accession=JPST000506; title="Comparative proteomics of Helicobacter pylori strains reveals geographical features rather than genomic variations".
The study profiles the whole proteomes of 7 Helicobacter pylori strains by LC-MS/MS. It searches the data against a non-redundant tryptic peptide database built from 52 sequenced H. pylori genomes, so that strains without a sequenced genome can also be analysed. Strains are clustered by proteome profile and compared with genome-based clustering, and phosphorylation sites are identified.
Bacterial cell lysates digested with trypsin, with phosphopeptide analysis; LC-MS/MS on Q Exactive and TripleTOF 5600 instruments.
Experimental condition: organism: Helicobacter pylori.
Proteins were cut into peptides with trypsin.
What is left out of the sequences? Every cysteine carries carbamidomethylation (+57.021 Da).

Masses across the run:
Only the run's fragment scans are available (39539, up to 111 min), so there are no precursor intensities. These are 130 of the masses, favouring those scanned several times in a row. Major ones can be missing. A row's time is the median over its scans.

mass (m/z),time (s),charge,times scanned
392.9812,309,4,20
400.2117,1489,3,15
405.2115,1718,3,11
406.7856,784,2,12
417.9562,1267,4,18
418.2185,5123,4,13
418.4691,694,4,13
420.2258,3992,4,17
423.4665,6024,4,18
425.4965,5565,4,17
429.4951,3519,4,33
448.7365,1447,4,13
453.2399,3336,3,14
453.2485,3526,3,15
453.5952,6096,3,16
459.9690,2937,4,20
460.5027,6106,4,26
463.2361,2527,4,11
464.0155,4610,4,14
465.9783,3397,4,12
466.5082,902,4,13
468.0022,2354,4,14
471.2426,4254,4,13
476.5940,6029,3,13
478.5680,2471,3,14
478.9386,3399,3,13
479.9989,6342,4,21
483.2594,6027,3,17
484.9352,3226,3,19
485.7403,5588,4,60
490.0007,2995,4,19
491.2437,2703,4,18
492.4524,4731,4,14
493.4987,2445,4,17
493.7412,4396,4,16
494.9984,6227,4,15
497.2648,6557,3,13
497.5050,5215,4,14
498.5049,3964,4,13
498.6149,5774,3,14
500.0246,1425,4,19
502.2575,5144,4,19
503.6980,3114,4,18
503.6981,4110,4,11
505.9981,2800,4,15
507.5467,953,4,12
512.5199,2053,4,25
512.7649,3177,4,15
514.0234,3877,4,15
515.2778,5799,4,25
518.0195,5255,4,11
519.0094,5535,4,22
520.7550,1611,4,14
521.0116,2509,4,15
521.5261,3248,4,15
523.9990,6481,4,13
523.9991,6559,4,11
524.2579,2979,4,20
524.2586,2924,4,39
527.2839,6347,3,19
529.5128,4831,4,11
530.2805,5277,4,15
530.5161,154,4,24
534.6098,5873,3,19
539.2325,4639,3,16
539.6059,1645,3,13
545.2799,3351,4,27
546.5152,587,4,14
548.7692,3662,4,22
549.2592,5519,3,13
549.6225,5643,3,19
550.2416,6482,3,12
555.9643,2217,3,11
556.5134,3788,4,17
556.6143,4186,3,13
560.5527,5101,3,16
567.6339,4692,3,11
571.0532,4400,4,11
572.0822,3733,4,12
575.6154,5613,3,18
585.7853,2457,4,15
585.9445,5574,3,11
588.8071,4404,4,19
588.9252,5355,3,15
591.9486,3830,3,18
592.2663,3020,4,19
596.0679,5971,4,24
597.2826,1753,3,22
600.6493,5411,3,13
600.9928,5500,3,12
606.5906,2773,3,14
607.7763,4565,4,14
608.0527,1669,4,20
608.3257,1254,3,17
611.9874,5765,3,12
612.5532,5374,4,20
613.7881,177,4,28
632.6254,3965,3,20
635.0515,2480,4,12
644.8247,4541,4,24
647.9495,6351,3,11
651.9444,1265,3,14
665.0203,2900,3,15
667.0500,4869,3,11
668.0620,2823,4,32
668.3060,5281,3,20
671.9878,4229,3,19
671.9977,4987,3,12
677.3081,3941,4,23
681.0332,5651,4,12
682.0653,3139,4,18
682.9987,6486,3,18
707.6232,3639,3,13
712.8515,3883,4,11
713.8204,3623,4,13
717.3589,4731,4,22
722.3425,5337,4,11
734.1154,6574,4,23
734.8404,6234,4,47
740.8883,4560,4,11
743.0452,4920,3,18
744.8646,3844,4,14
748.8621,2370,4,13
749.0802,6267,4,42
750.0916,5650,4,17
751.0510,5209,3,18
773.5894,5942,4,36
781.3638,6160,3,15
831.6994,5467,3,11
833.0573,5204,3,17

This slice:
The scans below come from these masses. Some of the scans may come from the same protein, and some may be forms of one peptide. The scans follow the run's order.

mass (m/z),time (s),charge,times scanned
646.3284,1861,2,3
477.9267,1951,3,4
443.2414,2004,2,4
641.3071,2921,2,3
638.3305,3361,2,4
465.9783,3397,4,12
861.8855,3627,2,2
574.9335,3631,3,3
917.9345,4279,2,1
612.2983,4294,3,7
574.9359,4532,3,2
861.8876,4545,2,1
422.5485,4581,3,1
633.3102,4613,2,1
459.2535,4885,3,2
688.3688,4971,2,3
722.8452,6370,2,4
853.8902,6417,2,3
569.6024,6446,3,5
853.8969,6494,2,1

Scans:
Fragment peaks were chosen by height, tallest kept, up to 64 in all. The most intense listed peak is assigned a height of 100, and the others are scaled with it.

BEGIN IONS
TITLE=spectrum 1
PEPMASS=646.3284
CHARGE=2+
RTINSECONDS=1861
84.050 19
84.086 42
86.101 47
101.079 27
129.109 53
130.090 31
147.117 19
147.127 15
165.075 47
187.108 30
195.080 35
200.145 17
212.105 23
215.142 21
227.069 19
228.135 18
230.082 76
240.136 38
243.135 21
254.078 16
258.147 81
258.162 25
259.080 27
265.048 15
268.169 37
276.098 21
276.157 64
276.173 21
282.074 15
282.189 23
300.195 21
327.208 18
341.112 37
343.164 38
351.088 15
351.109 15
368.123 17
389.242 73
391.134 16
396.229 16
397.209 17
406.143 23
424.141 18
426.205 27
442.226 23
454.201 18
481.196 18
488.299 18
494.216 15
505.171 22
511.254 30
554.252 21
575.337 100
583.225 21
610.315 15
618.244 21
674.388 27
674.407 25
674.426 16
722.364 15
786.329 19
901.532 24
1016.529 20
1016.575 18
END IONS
Ranking:
1. M[+15.9949]QDNLVSVIEK (confidence 99%)
Ions assigned: y1 = 147.117 | y2 = 276.157 | y3 = 389.242 | y4 = 488.299 | y5 = 575.337 | y6 = 674.407 | y8 = 901.532 | y9 = 1016.575 | b2 = 276.098 | b3 = 391.134 | b4 = 505.171 | b5 = 618.244 | b9 = 1016.529 | y1-17 = 130.090 | y2-18 = 258.147 | b2-64 = 212.105 | b2-17 = 259.080 | b5-64 = 554.252 | b7-18 = 786.329 | int. LVS = 300.195 | int. NLV = 327.208 | int. DNL = 343.164 | int. DNLV = 442.226

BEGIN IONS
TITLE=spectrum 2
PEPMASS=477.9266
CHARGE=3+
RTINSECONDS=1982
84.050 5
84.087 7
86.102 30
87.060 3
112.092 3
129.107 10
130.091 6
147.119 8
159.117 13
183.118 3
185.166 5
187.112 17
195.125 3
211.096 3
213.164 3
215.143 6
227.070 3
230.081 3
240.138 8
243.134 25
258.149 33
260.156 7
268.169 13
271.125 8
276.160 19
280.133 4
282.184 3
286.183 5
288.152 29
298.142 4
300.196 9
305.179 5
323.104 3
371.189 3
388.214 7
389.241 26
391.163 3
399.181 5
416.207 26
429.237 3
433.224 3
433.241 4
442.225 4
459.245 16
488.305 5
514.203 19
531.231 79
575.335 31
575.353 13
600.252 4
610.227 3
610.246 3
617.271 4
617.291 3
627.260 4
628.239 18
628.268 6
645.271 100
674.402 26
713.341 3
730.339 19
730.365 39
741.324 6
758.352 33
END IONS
Relative to scan 1, this peptide measures about 140.12 Da heavier. Recurring here: scan 1's y1, y2, y3, y4, y5 and y6. Shifted by that mass: scan 1's b2 to 416.207 (b3 here), b4 to 645.271 (b5 here), b5 to 758.352 (b6 here).
Ranking:
1. RMQDNLVSVIEK (confidence 99%)
Ions assigned: y1 = 147.119 | y2 = 276.160 | y3 = 389.241 | y3^2 = 195.125 | y4 = 488.305 | y5 = 575.335 | y6 = 674.402 | b2 = 288.152 | b3 = 416.207 | b4 = 531.231 | b5 = 645.271 | b6 = 758.352 | y1-17 = 130.091 | y2-18 = 258.149 | b2-17 = 271.125 | b3-17 = 399.181 | b4-17 = 514.203 | b5-18 = 627.260 | b5-17 = 628.239 | b6-17 = 741.324 | a2 = 260.156 | a3 = 388.214 | a5 = 617.271 | a6 = 730.365 | int. IE-28 = 215.143 | int. DN = 230.081 | int. IE = 243.134 | int. LVS-18 = 282.184 | int. LVS = 300.196 | int. SVIE = 429.237 | int. DNLV = 442.225

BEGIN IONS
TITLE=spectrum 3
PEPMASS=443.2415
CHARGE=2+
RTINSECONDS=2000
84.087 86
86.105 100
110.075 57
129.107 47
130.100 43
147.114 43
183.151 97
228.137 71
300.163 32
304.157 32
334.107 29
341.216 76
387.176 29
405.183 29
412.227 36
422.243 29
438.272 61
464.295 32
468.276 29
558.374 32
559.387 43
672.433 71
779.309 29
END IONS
Ranking: no confident match

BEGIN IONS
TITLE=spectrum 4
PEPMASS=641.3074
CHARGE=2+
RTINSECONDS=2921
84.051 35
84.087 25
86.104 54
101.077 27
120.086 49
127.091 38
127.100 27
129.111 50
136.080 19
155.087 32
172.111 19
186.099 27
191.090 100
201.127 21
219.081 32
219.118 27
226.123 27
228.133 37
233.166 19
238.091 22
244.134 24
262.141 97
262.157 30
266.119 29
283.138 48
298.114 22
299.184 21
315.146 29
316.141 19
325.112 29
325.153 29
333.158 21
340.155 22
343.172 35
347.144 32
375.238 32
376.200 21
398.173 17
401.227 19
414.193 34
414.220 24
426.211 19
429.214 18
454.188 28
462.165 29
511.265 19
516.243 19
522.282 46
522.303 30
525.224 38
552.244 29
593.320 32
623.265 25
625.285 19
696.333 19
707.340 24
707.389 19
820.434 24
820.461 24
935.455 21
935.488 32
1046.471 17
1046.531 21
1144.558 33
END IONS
Ranking:
1. M[+15.9949]AQDLNAFLDK (confidence 99%)
Ions assigned: y2 = 262.141 | y3 = 375.238 | y4 = 522.282 | y5 = 593.320 | y6 = 707.389 | y7 = 820.461 | y8 = 935.488 | b2 = 219.081 | b3 = 347.144 | b4 = 462.165 | y2-18 = 244.134 | y9-17 = 1046.531 | b3-64 = 283.138 | b4-64 = 398.173 | b7-64 = 696.333 | a2 = 191.090 | int. NAF = 333.158

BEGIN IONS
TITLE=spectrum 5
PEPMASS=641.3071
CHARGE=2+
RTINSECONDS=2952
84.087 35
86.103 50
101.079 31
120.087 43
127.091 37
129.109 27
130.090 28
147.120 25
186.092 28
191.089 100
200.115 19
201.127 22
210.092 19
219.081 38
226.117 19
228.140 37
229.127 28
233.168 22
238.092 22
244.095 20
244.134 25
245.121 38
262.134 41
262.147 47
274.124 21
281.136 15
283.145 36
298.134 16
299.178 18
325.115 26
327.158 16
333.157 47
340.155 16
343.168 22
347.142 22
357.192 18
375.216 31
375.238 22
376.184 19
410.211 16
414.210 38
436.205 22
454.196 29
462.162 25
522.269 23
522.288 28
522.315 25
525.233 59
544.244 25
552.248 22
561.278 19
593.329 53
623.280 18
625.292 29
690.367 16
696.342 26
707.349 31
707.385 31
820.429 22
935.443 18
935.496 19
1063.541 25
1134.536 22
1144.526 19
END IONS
Same precursor as scan 4. The peaks in common include that scan's b2, b3, b4, y2, y4, y5, y6 and y8.
Ranking:
1. M[+15.9949]AQDLNAFLDK (confidence 99%)
Ions assigned: y2 = 262.134 | y3 = 375.216 | y4 = 522.288 | y5 = 593.329 | y6 = 707.385 | y7 = 820.429 | y8 = 935.496 | y9 = 1063.541 | y10 = 1134.536 | b2 = 219.081 | b3 = 347.142 | b4 = 462.162 | y1-17 = 130.090 | y2-18 = 244.134 | y2-17 = 245.121 | y6-17 = 690.367 | b6-64 = 625.292 | a2 = 191.089 | int. NAF = 333.157 | int. FLD = 376.184

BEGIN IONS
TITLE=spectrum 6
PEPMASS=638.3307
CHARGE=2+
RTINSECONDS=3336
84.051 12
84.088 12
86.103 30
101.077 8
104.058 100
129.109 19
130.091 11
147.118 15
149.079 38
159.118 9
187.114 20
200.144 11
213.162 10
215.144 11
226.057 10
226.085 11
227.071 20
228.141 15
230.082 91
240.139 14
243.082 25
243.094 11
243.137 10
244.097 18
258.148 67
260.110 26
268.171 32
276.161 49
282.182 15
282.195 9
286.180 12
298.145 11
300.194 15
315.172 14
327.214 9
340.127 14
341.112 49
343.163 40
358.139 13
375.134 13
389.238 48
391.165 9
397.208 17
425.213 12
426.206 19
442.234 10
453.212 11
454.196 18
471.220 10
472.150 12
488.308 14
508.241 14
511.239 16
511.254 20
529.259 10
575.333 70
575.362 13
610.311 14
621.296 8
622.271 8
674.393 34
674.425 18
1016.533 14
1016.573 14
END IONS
Relative to scan 1, this peptide measures about 16.00 Da lighter. Recurring here: that scan's y1, y2, y3, y4, y5, y6 and y9. Moved by the same mass: that scan's b2 to 260.110, b3 to 375.134.
Ranking:
1. MQDNLVSVIEK (confidence 99%)
Ions assigned: y1 = 147.118 | y2 = 276.161 | y3 = 389.238 | y4 = 488.308 | y5 = 575.333 | y6 = 674.393 | y9 = 1016.573 | b2 = 260.110 | b3 = 375.134 | y1-17 = 130.091 | y2-18 = 258.148 | b2-17 = 243.082 | b4-17 = 472.150 | int. VSV-18 = 268.171 | int. LVS-18 = 282.182 | int. VSV = 286.180 | int. LVS = 300.194 | int. DNL = 343.163 | int. QDN = 358.139 | int. DNLV = 442.234 | int. QDNL = 471.220

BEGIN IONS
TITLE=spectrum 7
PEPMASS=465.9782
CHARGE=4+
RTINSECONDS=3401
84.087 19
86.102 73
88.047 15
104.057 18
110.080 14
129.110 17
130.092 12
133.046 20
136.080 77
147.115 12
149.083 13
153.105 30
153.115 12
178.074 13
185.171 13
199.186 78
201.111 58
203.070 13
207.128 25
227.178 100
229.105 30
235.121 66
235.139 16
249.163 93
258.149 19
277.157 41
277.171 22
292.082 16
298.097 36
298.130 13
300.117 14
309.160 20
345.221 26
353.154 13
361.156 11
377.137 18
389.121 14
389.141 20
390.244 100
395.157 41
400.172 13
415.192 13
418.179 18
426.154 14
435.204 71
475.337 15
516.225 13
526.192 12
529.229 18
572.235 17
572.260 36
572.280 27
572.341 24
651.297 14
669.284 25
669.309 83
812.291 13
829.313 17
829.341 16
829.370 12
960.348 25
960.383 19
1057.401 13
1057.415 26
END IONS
Ranking:
1. ILYIVSDPMCPHCQK (confidence 99%)
Ions assigned: y1 = 147.115 | y3 = 435.204 | y4 = 572.260 | y5 = 669.309 | y6 = 829.341 | y6^2 = 415.192 | y7 = 960.383 | y8 = 1057.415 | y8^2 = 529.229 | y8^3 = 353.154 | b2 = 227.178 | b3 = 390.244 | y1-17 = 130.092 | y2-17 = 258.149 | y3-17 = 418.179 | y6-17 = 812.291 | a2 = 199.186 | int. SDP = 300.117 | int. CPH = 395.157 | int. HCQ = 426.154 | int. MCPH = 526.192 | Imm-C(cam) = 133.046

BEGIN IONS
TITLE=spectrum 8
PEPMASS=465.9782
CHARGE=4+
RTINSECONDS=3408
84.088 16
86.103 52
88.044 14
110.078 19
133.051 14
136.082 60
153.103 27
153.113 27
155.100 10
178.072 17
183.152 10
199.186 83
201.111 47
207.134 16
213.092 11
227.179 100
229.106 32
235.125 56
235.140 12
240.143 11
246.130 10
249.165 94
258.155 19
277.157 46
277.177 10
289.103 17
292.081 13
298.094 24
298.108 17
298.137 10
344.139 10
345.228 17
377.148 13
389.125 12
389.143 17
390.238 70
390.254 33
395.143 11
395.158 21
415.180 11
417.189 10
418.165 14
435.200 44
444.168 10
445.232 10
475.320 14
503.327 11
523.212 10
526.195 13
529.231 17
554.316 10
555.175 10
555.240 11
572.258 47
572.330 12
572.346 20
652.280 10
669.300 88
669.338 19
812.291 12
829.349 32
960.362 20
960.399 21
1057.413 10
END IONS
The same precursor as scan 7 and at about the same time. Recurring here: scan 7's b3, y3, y4, y5, y6, y7, y8 and y8^2.
Ranking:
1. ILYIVSDPMCPHCQK (confidence 99%)
Ions assigned: y3 = 435.200 | y4 = 572.258 | y5 = 669.300 | y6 = 829.349 | y6^2 = 415.180 | y7 = 960.399 | y8 = 1057.413 | y8^2 = 529.231 | b2 = 227.179 | b3 = 390.238 | b4 = 503.327 | y2-17 = 258.155 | y3-18 = 417.189 | y3-17 = 418.165 | y4-17 = 555.240 | y5-17 = 652.280 | y6-17 = 812.291 | a2 = 199.186 | int. CPH = 395.158 | int. PHCQ = 523.212 | int. MCPH = 526.195

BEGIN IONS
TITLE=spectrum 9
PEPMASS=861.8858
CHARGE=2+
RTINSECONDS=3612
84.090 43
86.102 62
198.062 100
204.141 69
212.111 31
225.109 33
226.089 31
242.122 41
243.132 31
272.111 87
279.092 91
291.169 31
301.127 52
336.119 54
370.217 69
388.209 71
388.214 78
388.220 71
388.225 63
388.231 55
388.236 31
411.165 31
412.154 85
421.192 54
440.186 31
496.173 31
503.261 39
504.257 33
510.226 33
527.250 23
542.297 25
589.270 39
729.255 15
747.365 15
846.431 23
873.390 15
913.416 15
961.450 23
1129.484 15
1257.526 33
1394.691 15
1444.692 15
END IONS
Ranking:
1. MM[+15.9949]GLQNADVIMDPSGK (confidence 55%)
2. M[+15.9949]MGLQNADVIMDPSGK (confidence 40%)
Ions assigned, taking the likeliest candidate: y2 = 204.141 | y3 = 291.169 | y4 = 388.220 | y5 = 503.261 | y7 = 747.365 | y8 = 846.431 | y9 = 961.450 | y14 = 1444.692 | b2 = 279.092 | y4-18 = 370.217 | y11-17 = 1129.484 | b3-64 = 272.111

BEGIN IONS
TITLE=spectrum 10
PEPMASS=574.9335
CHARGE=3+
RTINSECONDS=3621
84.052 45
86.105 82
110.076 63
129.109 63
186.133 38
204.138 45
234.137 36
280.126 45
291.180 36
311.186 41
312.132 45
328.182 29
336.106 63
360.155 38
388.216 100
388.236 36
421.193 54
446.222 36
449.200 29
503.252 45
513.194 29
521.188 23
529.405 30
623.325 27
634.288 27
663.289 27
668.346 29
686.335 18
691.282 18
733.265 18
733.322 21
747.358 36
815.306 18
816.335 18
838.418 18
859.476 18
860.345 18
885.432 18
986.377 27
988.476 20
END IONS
Ranking:
1. M[+15.9949]MGLQNADVIMDPSGK (confidence 75%)
2. MM[+15.9949]GLQNADVIMDPSGK (confidence 25%)
Ions assigned, taking the likeliest candidate: y2 = 204.138 | y4 = 388.216 | y5 = 503.252 | y6 = 634.288 | y7 = 747.358 | b3 = 336.106 | b4 = 449.200 | b6 = 691.282 | b8-17 = 860.345 | a4 = 421.193 | a6 = 663.289 | int. DVI = 328.182 | int. IMD = 360.155

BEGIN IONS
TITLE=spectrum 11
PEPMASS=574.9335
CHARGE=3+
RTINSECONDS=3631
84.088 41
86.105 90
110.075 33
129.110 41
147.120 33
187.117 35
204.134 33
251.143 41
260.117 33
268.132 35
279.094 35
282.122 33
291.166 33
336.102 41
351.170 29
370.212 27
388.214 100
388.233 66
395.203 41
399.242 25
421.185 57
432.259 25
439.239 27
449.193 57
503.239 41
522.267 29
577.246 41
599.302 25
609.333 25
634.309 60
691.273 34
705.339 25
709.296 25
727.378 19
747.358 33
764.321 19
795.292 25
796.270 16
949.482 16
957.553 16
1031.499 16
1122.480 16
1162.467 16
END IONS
Ranking:
1. M[+15.9949]MGLQNADVIMDPSGK (confidence 85%)
2. MM[+15.9949]GLQNADVIMDPSGK (confidence 15%)
Ions assigned, taking the likeliest candidate: y2 = 204.134 | y3 = 291.166 | y4 = 388.214 | y5 = 503.239 | y6 = 634.309 | y7 = 747.358 | b3 = 336.102 | b4 = 449.193 | b5 = 577.246 | b6 = 691.273 | y4-18 = 370.212 | a4 = 421.185

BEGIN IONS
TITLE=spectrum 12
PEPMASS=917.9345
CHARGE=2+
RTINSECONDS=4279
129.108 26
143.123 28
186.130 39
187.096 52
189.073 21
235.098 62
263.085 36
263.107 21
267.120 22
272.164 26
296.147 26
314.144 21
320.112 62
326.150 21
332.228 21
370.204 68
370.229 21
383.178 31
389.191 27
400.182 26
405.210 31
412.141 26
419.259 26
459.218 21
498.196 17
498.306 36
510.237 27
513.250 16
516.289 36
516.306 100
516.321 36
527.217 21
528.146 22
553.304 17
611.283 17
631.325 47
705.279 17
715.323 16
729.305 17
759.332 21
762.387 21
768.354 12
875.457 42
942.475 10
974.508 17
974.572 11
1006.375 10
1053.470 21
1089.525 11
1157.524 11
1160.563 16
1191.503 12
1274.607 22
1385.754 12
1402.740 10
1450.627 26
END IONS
Ranking:
1. MMGLQNADVIMDPSGKK (confidence 99%)
Ions assigned: y3 = 332.228 | y4 = 419.259 | y5 = 516.321 | y6 = 631.325 | y7 = 762.387 | y8 = 875.457 | y9 = 974.508 | y10 = 1089.525 | y11 = 1160.563 | y12 = 1274.607 | y13 = 1402.740 | b2 = 263.085 | b3 = 320.112 | y5-18 = 498.306 | b7-17 = 729.305 | a2 = 235.098 | int. QNA = 314.144 | int. PSGK = 370.204 | int. NADV = 400.182 | int. DVIM = 459.218

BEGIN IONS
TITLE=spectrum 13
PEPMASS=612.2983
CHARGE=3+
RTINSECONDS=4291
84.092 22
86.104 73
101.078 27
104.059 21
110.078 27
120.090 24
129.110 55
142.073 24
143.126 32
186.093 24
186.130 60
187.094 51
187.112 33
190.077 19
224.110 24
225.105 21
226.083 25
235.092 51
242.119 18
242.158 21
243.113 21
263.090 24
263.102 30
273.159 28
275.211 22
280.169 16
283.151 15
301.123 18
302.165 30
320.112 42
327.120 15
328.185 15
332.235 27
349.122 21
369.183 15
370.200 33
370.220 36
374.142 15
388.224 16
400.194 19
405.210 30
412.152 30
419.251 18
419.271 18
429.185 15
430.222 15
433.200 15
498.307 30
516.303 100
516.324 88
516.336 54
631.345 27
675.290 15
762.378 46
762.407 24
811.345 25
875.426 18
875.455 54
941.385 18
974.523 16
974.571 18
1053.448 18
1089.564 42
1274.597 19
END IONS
The same neutral mass as scan 12, in a different charge state and at about the same time. Recurring here: that scan's b2, b3, y3, y5, y7, y8, y9 and y12.
Ranking:
1. MMGLQNADVIMDPSGKK (confidence 99%)
Ions assigned: y2 = 275.211 | y3 = 332.235 | y4 = 419.271 | y5 = 516.324 | y6 = 631.345 | y7 = 762.378 | y8 = 875.455 | y9 = 974.523 | y10 = 1089.564 | y12 = 1274.597 | b2 = 263.090 | b3 = 320.112 | b4 = 433.200 | b6 = 675.290 | y5-18 = 498.307 | a2 = 235.092 | int. PSG = 242.119 | int. SGK = 273.159 | int. DVI = 328.185 | int. MGLQ = 430.222

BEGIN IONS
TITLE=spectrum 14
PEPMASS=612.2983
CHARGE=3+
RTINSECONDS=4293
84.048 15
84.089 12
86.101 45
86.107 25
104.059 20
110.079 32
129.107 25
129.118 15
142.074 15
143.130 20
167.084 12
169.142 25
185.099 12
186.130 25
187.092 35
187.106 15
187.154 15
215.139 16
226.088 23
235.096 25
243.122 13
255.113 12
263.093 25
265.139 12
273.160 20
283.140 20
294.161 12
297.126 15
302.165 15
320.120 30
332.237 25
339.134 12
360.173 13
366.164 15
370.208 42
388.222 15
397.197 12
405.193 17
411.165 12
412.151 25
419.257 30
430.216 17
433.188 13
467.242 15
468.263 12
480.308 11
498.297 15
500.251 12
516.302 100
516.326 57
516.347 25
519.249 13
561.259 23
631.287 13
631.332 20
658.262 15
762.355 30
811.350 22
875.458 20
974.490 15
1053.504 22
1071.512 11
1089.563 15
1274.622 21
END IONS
Same precursor as scan 13 and at about the same time. Recurring here: that scan's b2, b3, y3, y5, y6, y8, y10 and y12.
Ranking:
1. MMGLQNADVIMDPSGKK (confidence 99%)
Ions assigned: y3 = 332.237 | y4 = 419.257 | y5 = 516.326 | y6 = 631.332 | y7 = 762.355 | y8 = 875.458 | y10 = 1089.563 | y12 = 1274.622 | b2 = 263.093 | b3 = 320.120 | b4 = 433.188 | b5 = 561.259 | y5-18 = 498.297 | y10-18 = 1071.512 | b6-17 = 658.262 | a2 = 235.096 | a4 = 405.193 | int. SGK = 273.160 | int. PSGK = 370.208 | int. MGLQ = 430.216

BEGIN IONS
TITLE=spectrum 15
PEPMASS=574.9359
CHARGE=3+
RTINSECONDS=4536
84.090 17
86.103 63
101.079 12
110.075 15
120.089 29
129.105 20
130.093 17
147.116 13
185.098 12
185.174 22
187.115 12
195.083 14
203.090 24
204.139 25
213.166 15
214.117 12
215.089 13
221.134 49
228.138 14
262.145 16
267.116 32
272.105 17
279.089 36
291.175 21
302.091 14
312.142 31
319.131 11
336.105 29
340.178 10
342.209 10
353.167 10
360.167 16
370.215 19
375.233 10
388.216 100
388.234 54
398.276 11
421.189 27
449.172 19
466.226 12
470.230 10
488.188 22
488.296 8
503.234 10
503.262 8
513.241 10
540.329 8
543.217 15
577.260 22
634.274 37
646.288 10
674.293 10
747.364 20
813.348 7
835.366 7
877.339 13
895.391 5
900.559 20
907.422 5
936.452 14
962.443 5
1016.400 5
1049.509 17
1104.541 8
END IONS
Same precursor as scan 11, but 15 min later. Recurring here: scan 11's b3, b5, y2, y4, y5 and y7.
Ranking:
1. M[+15.9949]MGLQNADVIMDPSGK (confidence 50%)
2. MM[+15.9949]GLQNADVIMDPSGK (confidence 45%)
Ions assigned, taking the likeliest candidate: y1 = 147.116 | y2 = 204.139 | y3 = 291.175 | y4 = 388.216 | y5 = 503.234 | y6 = 634.274 | y7 = 747.364 | b2 = 279.089 | b3 = 336.105 | b4 = 449.172 | b5 = 577.260 | b8 = 877.339 | y1-18 = 129.105 | y2-17 = 187.115 | y4-18 = 370.215 | b2-64 = 215.089 | b3-64 = 272.105 | b5-64 = 513.241 | b8-64 = 813.348 | a4 = 421.189

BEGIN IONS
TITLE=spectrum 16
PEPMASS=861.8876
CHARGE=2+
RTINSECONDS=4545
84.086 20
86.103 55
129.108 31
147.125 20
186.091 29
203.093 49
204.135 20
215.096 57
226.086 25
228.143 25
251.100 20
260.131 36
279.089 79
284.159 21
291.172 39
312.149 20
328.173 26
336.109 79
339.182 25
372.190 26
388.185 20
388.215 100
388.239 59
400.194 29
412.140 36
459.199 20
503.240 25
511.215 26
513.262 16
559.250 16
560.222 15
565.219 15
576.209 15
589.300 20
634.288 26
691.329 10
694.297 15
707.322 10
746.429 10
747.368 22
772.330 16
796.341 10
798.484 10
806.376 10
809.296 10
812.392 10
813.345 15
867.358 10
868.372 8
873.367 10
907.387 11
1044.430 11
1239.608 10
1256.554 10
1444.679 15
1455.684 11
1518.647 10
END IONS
The same neutral mass as scan 11, in a different charge state, but 15 min later. The peaks in common include that scan's b3, y2, y3, y4, y5 and y7.
Ranking:
1. M[+15.9949]MGLQNADVIMDPSGK (confidence 55%)
2. MM[+15.9949]GLQNADVIMDPSGK (confidence 45%)
Ions assigned, taking the likeliest candidate: y2 = 204.135 | y3 = 291.172 | y4 = 388.215 | y5 = 503.240 | y6 = 634.288 | y7 = 747.368 | y14 = 1444.679 | b2 = 279.089 | b3 = 336.109 | y12-18 = 1256.554 | b5-18 = 559.250 | b5-17 = 560.222

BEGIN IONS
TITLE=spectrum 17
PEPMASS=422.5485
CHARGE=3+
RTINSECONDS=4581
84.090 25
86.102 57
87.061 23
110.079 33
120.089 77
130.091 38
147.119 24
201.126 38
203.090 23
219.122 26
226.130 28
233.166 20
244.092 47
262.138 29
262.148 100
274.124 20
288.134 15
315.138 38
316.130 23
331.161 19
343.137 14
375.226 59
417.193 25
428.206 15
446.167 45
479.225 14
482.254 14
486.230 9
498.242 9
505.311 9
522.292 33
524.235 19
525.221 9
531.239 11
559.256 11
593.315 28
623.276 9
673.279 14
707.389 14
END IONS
Relative to scan 5, the neutral mass is about 15.98 Da lighter. The peaks in common include scan 5's y2, y3, y4, y5 and y6.
Ranking:
1. MAQDLNAFLDK (confidence 99%)
Ions assigned: y1 = 147.119 | y2 = 262.138 | y3 = 375.226 | y4 = 522.292 | y5 = 593.315 | y6 = 707.389 | b2 = 203.090 | b4 = 446.167 | b5 = 559.256 | b6 = 673.279 | y1-17 = 130.091

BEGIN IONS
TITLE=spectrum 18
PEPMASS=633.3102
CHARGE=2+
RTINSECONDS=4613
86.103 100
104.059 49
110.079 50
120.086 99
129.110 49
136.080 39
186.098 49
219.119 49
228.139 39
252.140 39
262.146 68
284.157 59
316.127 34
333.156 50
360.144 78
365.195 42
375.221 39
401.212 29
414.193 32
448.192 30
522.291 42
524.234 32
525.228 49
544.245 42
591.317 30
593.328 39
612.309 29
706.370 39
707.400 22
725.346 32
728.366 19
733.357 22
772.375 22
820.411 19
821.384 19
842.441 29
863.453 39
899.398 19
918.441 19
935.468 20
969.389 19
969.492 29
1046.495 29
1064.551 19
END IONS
Same neutral mass as scan 17, at another charge. The peaks in common include scan 17's y2, y3, y4, y5 and y6.
Ranking:
1. MAQDLNAFLDK (confidence 99%)
Ions assigned: y2 = 262.146 | y3 = 375.221 | y4 = 522.291 | y5 = 593.328 | y6 = 707.400 | y8 = 935.468 | y8-17 = 918.441 | y9-17 = 1046.495

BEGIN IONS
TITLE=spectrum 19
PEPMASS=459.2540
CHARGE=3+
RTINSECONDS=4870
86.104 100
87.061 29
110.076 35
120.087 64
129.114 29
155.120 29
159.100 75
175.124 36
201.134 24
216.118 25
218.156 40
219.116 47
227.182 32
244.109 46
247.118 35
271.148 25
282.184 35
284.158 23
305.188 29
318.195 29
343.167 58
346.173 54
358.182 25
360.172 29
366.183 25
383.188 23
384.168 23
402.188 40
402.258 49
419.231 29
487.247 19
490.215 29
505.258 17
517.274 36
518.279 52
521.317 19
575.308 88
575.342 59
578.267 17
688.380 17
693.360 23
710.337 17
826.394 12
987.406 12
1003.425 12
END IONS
Ranking:
1. M[+15.9949]VVVGWLGVNSAK (confidence 99%)
Ions assigned: y2 = 218.156 | y3 = 305.188 | y4 = 419.231 | y5 = 518.279 | y6 = 575.308 | y7 = 688.380 | b2 = 247.118 | b3 = 346.173 | y4-17 = 402.188 | b3-64 = 282.184 | a2 = 219.116 | a3 = 318.195

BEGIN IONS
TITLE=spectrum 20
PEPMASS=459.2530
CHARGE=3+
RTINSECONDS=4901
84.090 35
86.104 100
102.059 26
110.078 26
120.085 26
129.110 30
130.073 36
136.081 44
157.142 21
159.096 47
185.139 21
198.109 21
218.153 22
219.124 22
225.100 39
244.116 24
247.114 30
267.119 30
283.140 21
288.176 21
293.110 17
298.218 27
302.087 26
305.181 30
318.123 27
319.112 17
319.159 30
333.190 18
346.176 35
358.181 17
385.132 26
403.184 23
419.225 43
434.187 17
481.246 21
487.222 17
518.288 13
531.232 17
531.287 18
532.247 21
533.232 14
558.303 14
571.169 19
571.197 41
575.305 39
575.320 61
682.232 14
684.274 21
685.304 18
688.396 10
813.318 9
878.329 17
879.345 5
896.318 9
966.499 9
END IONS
The same precursor as scan 19. Shared peaks include that scan's b2, b3, y2, y3, y4, y5, y6 and y7.
Ranking:
1. M[+15.9949]VVVGWLGVNSAK (confidence 99%)
Ions assigned: y2 = 218.153 | y3 = 305.181 | y4 = 419.225 | y5 = 518.288 | y6 = 575.320 | y7 = 688.396 | b2 = 247.114 | b3 = 346.176 | y6-17 = 558.303 | a2 = 219.124

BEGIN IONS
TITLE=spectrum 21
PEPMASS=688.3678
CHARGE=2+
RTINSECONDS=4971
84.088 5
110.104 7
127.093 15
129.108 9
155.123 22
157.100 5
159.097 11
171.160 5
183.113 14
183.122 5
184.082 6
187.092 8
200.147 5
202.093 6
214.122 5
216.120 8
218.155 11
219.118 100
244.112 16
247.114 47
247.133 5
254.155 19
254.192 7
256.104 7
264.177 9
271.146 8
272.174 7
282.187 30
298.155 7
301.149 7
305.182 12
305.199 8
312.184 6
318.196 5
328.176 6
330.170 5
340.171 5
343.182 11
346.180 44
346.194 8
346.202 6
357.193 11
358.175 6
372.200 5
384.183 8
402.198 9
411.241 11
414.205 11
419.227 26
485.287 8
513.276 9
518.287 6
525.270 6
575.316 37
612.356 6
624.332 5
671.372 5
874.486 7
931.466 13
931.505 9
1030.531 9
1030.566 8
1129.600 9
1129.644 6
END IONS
Same neutral mass as scan 20, at another charge. Shared peaks include scan 20's b2, b3, y2, y3, y4, y5 and y6.
Ranking:
1. M[+15.9949]VVVGWLGVNSAK (confidence 99%)
Ions assigned: y2 = 218.155 | y3 = 305.182 | y4 = 419.227 | y5 = 518.287 | y6 = 575.316 | y8 = 874.486 | y9 = 931.505 | y10 = 1030.566 | y11 = 1129.644 | b2 = 247.114 | b3 = 346.180 | y4-17 = 402.198 | y7-17 = 671.372 | b2-64 = 183.113 | b3-64 = 282.187 | b3-18 = 328.176 | a2 = 219.118 | int. VG = 157.100 | int. VN = 214.122 | int. GW = 244.112 | int. GVN = 271.146 | int. VNS = 301.149 | int. VGW = 343.182 | int. GWL = 357.193 | int. GVNS = 358.175

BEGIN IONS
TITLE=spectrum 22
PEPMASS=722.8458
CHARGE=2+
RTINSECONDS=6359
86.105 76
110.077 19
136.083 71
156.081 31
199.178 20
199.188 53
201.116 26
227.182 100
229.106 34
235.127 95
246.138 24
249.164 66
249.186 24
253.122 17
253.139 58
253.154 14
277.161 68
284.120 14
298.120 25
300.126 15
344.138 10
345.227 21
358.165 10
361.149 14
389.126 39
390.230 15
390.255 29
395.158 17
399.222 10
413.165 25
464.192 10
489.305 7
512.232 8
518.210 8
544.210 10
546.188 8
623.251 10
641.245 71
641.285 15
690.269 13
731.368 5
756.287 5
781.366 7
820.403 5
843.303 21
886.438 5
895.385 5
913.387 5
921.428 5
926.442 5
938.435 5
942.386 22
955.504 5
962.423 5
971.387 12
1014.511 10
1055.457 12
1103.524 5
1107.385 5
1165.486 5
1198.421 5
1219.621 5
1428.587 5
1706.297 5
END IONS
Ranking:
1. ILYIVSDPMCPH (confidence 99%)
Ions assigned: y1 = 156.081 | y2 = 253.122 | y3 = 413.165 | y4 = 544.210 | y5 = 641.245 | y6 = 756.287 | y7 = 843.303 | y8 = 942.386 | y9 = 1055.457 | b2 = 227.182 | b3 = 390.230 | y3-18 = 395.158 | b9-18 = 1014.511 | a2 = 199.178 | int. SDP = 300.126 | int. LYIV = 489.305

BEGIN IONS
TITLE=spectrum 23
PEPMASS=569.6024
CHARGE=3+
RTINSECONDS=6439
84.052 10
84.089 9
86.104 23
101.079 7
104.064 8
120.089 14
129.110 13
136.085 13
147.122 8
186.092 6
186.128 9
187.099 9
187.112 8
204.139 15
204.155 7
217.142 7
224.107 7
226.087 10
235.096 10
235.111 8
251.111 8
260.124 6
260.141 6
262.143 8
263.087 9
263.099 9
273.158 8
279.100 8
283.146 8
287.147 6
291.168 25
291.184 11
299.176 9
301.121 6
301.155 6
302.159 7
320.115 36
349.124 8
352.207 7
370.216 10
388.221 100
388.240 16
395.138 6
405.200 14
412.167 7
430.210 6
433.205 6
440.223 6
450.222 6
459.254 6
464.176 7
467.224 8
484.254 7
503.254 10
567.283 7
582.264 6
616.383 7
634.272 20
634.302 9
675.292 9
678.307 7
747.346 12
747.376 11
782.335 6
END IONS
Against scan 11, this peptide measures about 15.99 Da lighter. Shared peaks include that scan's y2, y3, y4 and y7. Shifted by that mass: that scan's b3 to 320.115, b4 to 433.205, b6 to 675.292.
Ranking:
1. MMGLQNADVIMDPSGK (confidence 99%)
Ions assigned: y2 = 204.139 | y3 = 291.168 | y4 = 388.221 | y5 = 503.254 | y6 = 634.272 | y7 = 747.376 | b2 = 263.087 | b3 = 320.115 | b4 = 433.205 | b6 = 675.292 | y2-18 = 186.128 | y2-17 = 187.112 | y3-18 = 273.158 | y4-18 = 370.216 | a2 = 235.096 | a4 = 405.200 | int. GLQ = 299.176 | int. NAD = 301.121 | int. MGL = 302.159 | int. MGLQ = 430.210

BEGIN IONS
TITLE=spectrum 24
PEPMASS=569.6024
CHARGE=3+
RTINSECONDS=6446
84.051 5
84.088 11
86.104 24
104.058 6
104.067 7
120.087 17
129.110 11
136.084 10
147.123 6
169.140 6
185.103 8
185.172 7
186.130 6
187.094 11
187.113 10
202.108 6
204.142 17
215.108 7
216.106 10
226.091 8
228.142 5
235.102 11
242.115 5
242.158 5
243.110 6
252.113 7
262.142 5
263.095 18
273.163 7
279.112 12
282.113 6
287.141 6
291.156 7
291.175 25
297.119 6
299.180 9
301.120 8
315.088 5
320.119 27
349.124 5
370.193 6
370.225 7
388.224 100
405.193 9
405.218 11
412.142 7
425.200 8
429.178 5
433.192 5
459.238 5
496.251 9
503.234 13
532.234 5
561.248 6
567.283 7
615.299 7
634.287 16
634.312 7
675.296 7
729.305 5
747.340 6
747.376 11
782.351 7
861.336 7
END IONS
The same precursor as scan 23 and at about the same time. The peaks in common include that scan's b3, b6, y2, y3, y4, y6 and y7.
Ranking:
1. MMGLQNADVIMDPSGK (confidence 99%)
Ions assigned: y2 = 204.142 | y3 = 291.175 | y4 = 388.224 | y5 = 503.234 | y6 = 634.287 | y7 = 747.376 | b2 = 263.095 | b3 = 320.119 | b4 = 433.192 | b5 = 561.248 | b6 = 675.296 | b8 = 861.336 | y2-17 = 187.113 | y3-18 = 273.163 | b7-17 = 729.305 | a2 = 235.102 | int. DV = 215.108 | int. PSG = 242.115 | int. QN = 243.110 | int. NAD = 301.120 | int. QNAD = 429.178

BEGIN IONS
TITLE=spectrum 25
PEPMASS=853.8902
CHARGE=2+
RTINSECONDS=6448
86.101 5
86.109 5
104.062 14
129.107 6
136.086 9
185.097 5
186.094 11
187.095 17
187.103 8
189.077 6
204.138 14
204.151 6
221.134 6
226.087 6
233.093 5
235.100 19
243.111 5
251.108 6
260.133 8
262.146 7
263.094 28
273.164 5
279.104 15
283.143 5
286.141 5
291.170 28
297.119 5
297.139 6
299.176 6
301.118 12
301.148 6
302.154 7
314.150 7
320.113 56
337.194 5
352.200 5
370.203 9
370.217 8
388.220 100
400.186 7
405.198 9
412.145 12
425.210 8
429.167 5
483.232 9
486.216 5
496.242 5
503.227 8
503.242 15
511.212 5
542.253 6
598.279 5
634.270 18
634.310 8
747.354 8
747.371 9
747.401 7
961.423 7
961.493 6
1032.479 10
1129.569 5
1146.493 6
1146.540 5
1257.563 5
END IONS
The same neutral mass as scan 23, in a different charge state and at about the same time. Recurring here: that scan's b2, b3, y2, y3, y4, y5, y6 and y7.
Ranking:
1. MMGLQNADVIMDPSGK (confidence 99%)
Ions assigned: y2 = 204.138 | y3 = 291.170 | y4 = 388.220 | y5 = 503.242 | y6 = 634.270 | y7 = 747.371 | y9 = 961.493 | y10 = 1032.479 | y11 = 1146.540 | b2 = 263.094 | b3 = 320.113 | y2-17 = 187.103 | y3-18 = 273.164 | y4-18 = 370.203 | y5-17 = 486.216 | y12-17 = 1257.563 | a2 = 235.100 | int. PS = 185.097 | int. QN = 243.111 | int. ADV = 286.141 | int. GLQ = 299.176 | int. NAD = 301.118 | int. MGL = 302.154 | int. QNA = 314.150 | int. NADV = 400.186 | int. QNAD = 429.167

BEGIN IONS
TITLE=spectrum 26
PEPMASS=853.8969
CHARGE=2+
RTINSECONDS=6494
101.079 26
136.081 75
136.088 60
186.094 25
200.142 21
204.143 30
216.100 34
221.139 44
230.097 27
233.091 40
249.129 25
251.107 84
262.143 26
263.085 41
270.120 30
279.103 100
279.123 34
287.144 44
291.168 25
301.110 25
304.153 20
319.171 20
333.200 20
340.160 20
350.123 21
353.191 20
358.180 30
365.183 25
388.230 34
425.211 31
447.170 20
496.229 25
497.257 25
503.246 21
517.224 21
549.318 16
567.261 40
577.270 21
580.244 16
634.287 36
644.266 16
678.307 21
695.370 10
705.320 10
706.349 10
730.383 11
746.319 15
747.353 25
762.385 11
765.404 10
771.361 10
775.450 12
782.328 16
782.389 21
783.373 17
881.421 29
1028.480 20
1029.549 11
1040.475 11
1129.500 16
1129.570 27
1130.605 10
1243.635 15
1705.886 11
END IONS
Same neutral mass as scan 23, at another charge. Recurring here: that scan's b2, y3, y4, y5 and y6.
Ranking:
1. MMGLQNADVIMDPSGK (confidence 90%)
Ions assigned: y3 = 291.168 | y4 = 388.230 | y5 = 503.246 | y6 = 634.287 | y7 = 747.353 | b2 = 263.085 | b7 = 746.319 | y11-17 = 1129.500

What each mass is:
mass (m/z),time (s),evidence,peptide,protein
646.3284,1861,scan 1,M[+15.9949]QDNLVSVIEK,dsbK
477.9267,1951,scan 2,RMQDNLVSVIEK,dsbK
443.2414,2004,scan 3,not assigned,-
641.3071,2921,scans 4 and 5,M[+15.9949]AQDLNAFLDK,Iron-sulfur cluster carrier protein (A0A7K1NY86)
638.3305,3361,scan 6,MQDNLVSVIEK,dsbK
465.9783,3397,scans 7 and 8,ILYIVSDPMCPHCQK,dsbK
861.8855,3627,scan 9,MM[+15.9949]GLQNADVIMDPSGK (site uncertain),Iron-sulfur cluster carrier protein (A0A7K1NY86)
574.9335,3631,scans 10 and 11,M[+15.9949]MGLQNADVIMDPSGK (site uncertain),Iron-sulfur cluster carrier protein (A0A7K1NY86)
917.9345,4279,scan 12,MMGLQNADVIMDPSGKK,Iron-sulfur cluster carrier protein (A0A7K1NY86)
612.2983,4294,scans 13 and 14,MMGLQNADVIMDPSGKK,Iron-sulfur cluster carrier protein (A0A7K1NY86)
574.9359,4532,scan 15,M[+15.9949]MGLQNADVIMDPSGK (site uncertain),Iron-sulfur cluster carrier protein (A0A7K1NY86)
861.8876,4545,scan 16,M[+15.9949]MGLQNADVIMDPSGK (site uncertain),Iron-sulfur cluster carrier protein (A0A7K1NY86)
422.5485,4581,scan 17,MAQDLNAFLDK,Iron-sulfur cluster carrier protein (A0A7K1NY86)
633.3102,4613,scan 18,MAQDLNAFLDK,Iron-sulfur cluster carrier protein (A0A7K1NY86)
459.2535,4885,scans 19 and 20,M[+15.9949]VVVGWLGVNSAK,dsbK
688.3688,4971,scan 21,M[+15.9949]VVVGWLGVNSAK,dsbK
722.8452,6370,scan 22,ILYIVSDPMCPH,dsbK
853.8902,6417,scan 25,MMGLQNADVIMDPSGK,Iron-sulfur cluster carrier protein (A0A7K1NY86)
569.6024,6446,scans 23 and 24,MMGLQNADVIMDPSGK,Iron-sulfur cluster carrier protein (A0A7K1NY86)
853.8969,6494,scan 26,MMGLQNADVIMDPSGK,Iron-sulfur cluster carrier protein (A0A7K1NY86)

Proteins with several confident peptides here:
- Scans 1, 2, 6, 7, 8, 19, 20, 21 and 22: 5 peptides of Protein disulfide-isomerase DsbK (dsbK, A0A7K1NYD7). These scans cover residues 30-41, 150-164 and 180-192 of its 265 residues.
- Scans 4, 5, 9, 10, 11, 12, 13, 14, 15, 16, 17, 18, 23, 24, 25 and 26: 3 peptides of Iron-sulfur cluster carrier protein (F7218_00515, A0A7K1NY86). These scans cover residues 167-183 and 359-369 of its 391 residues.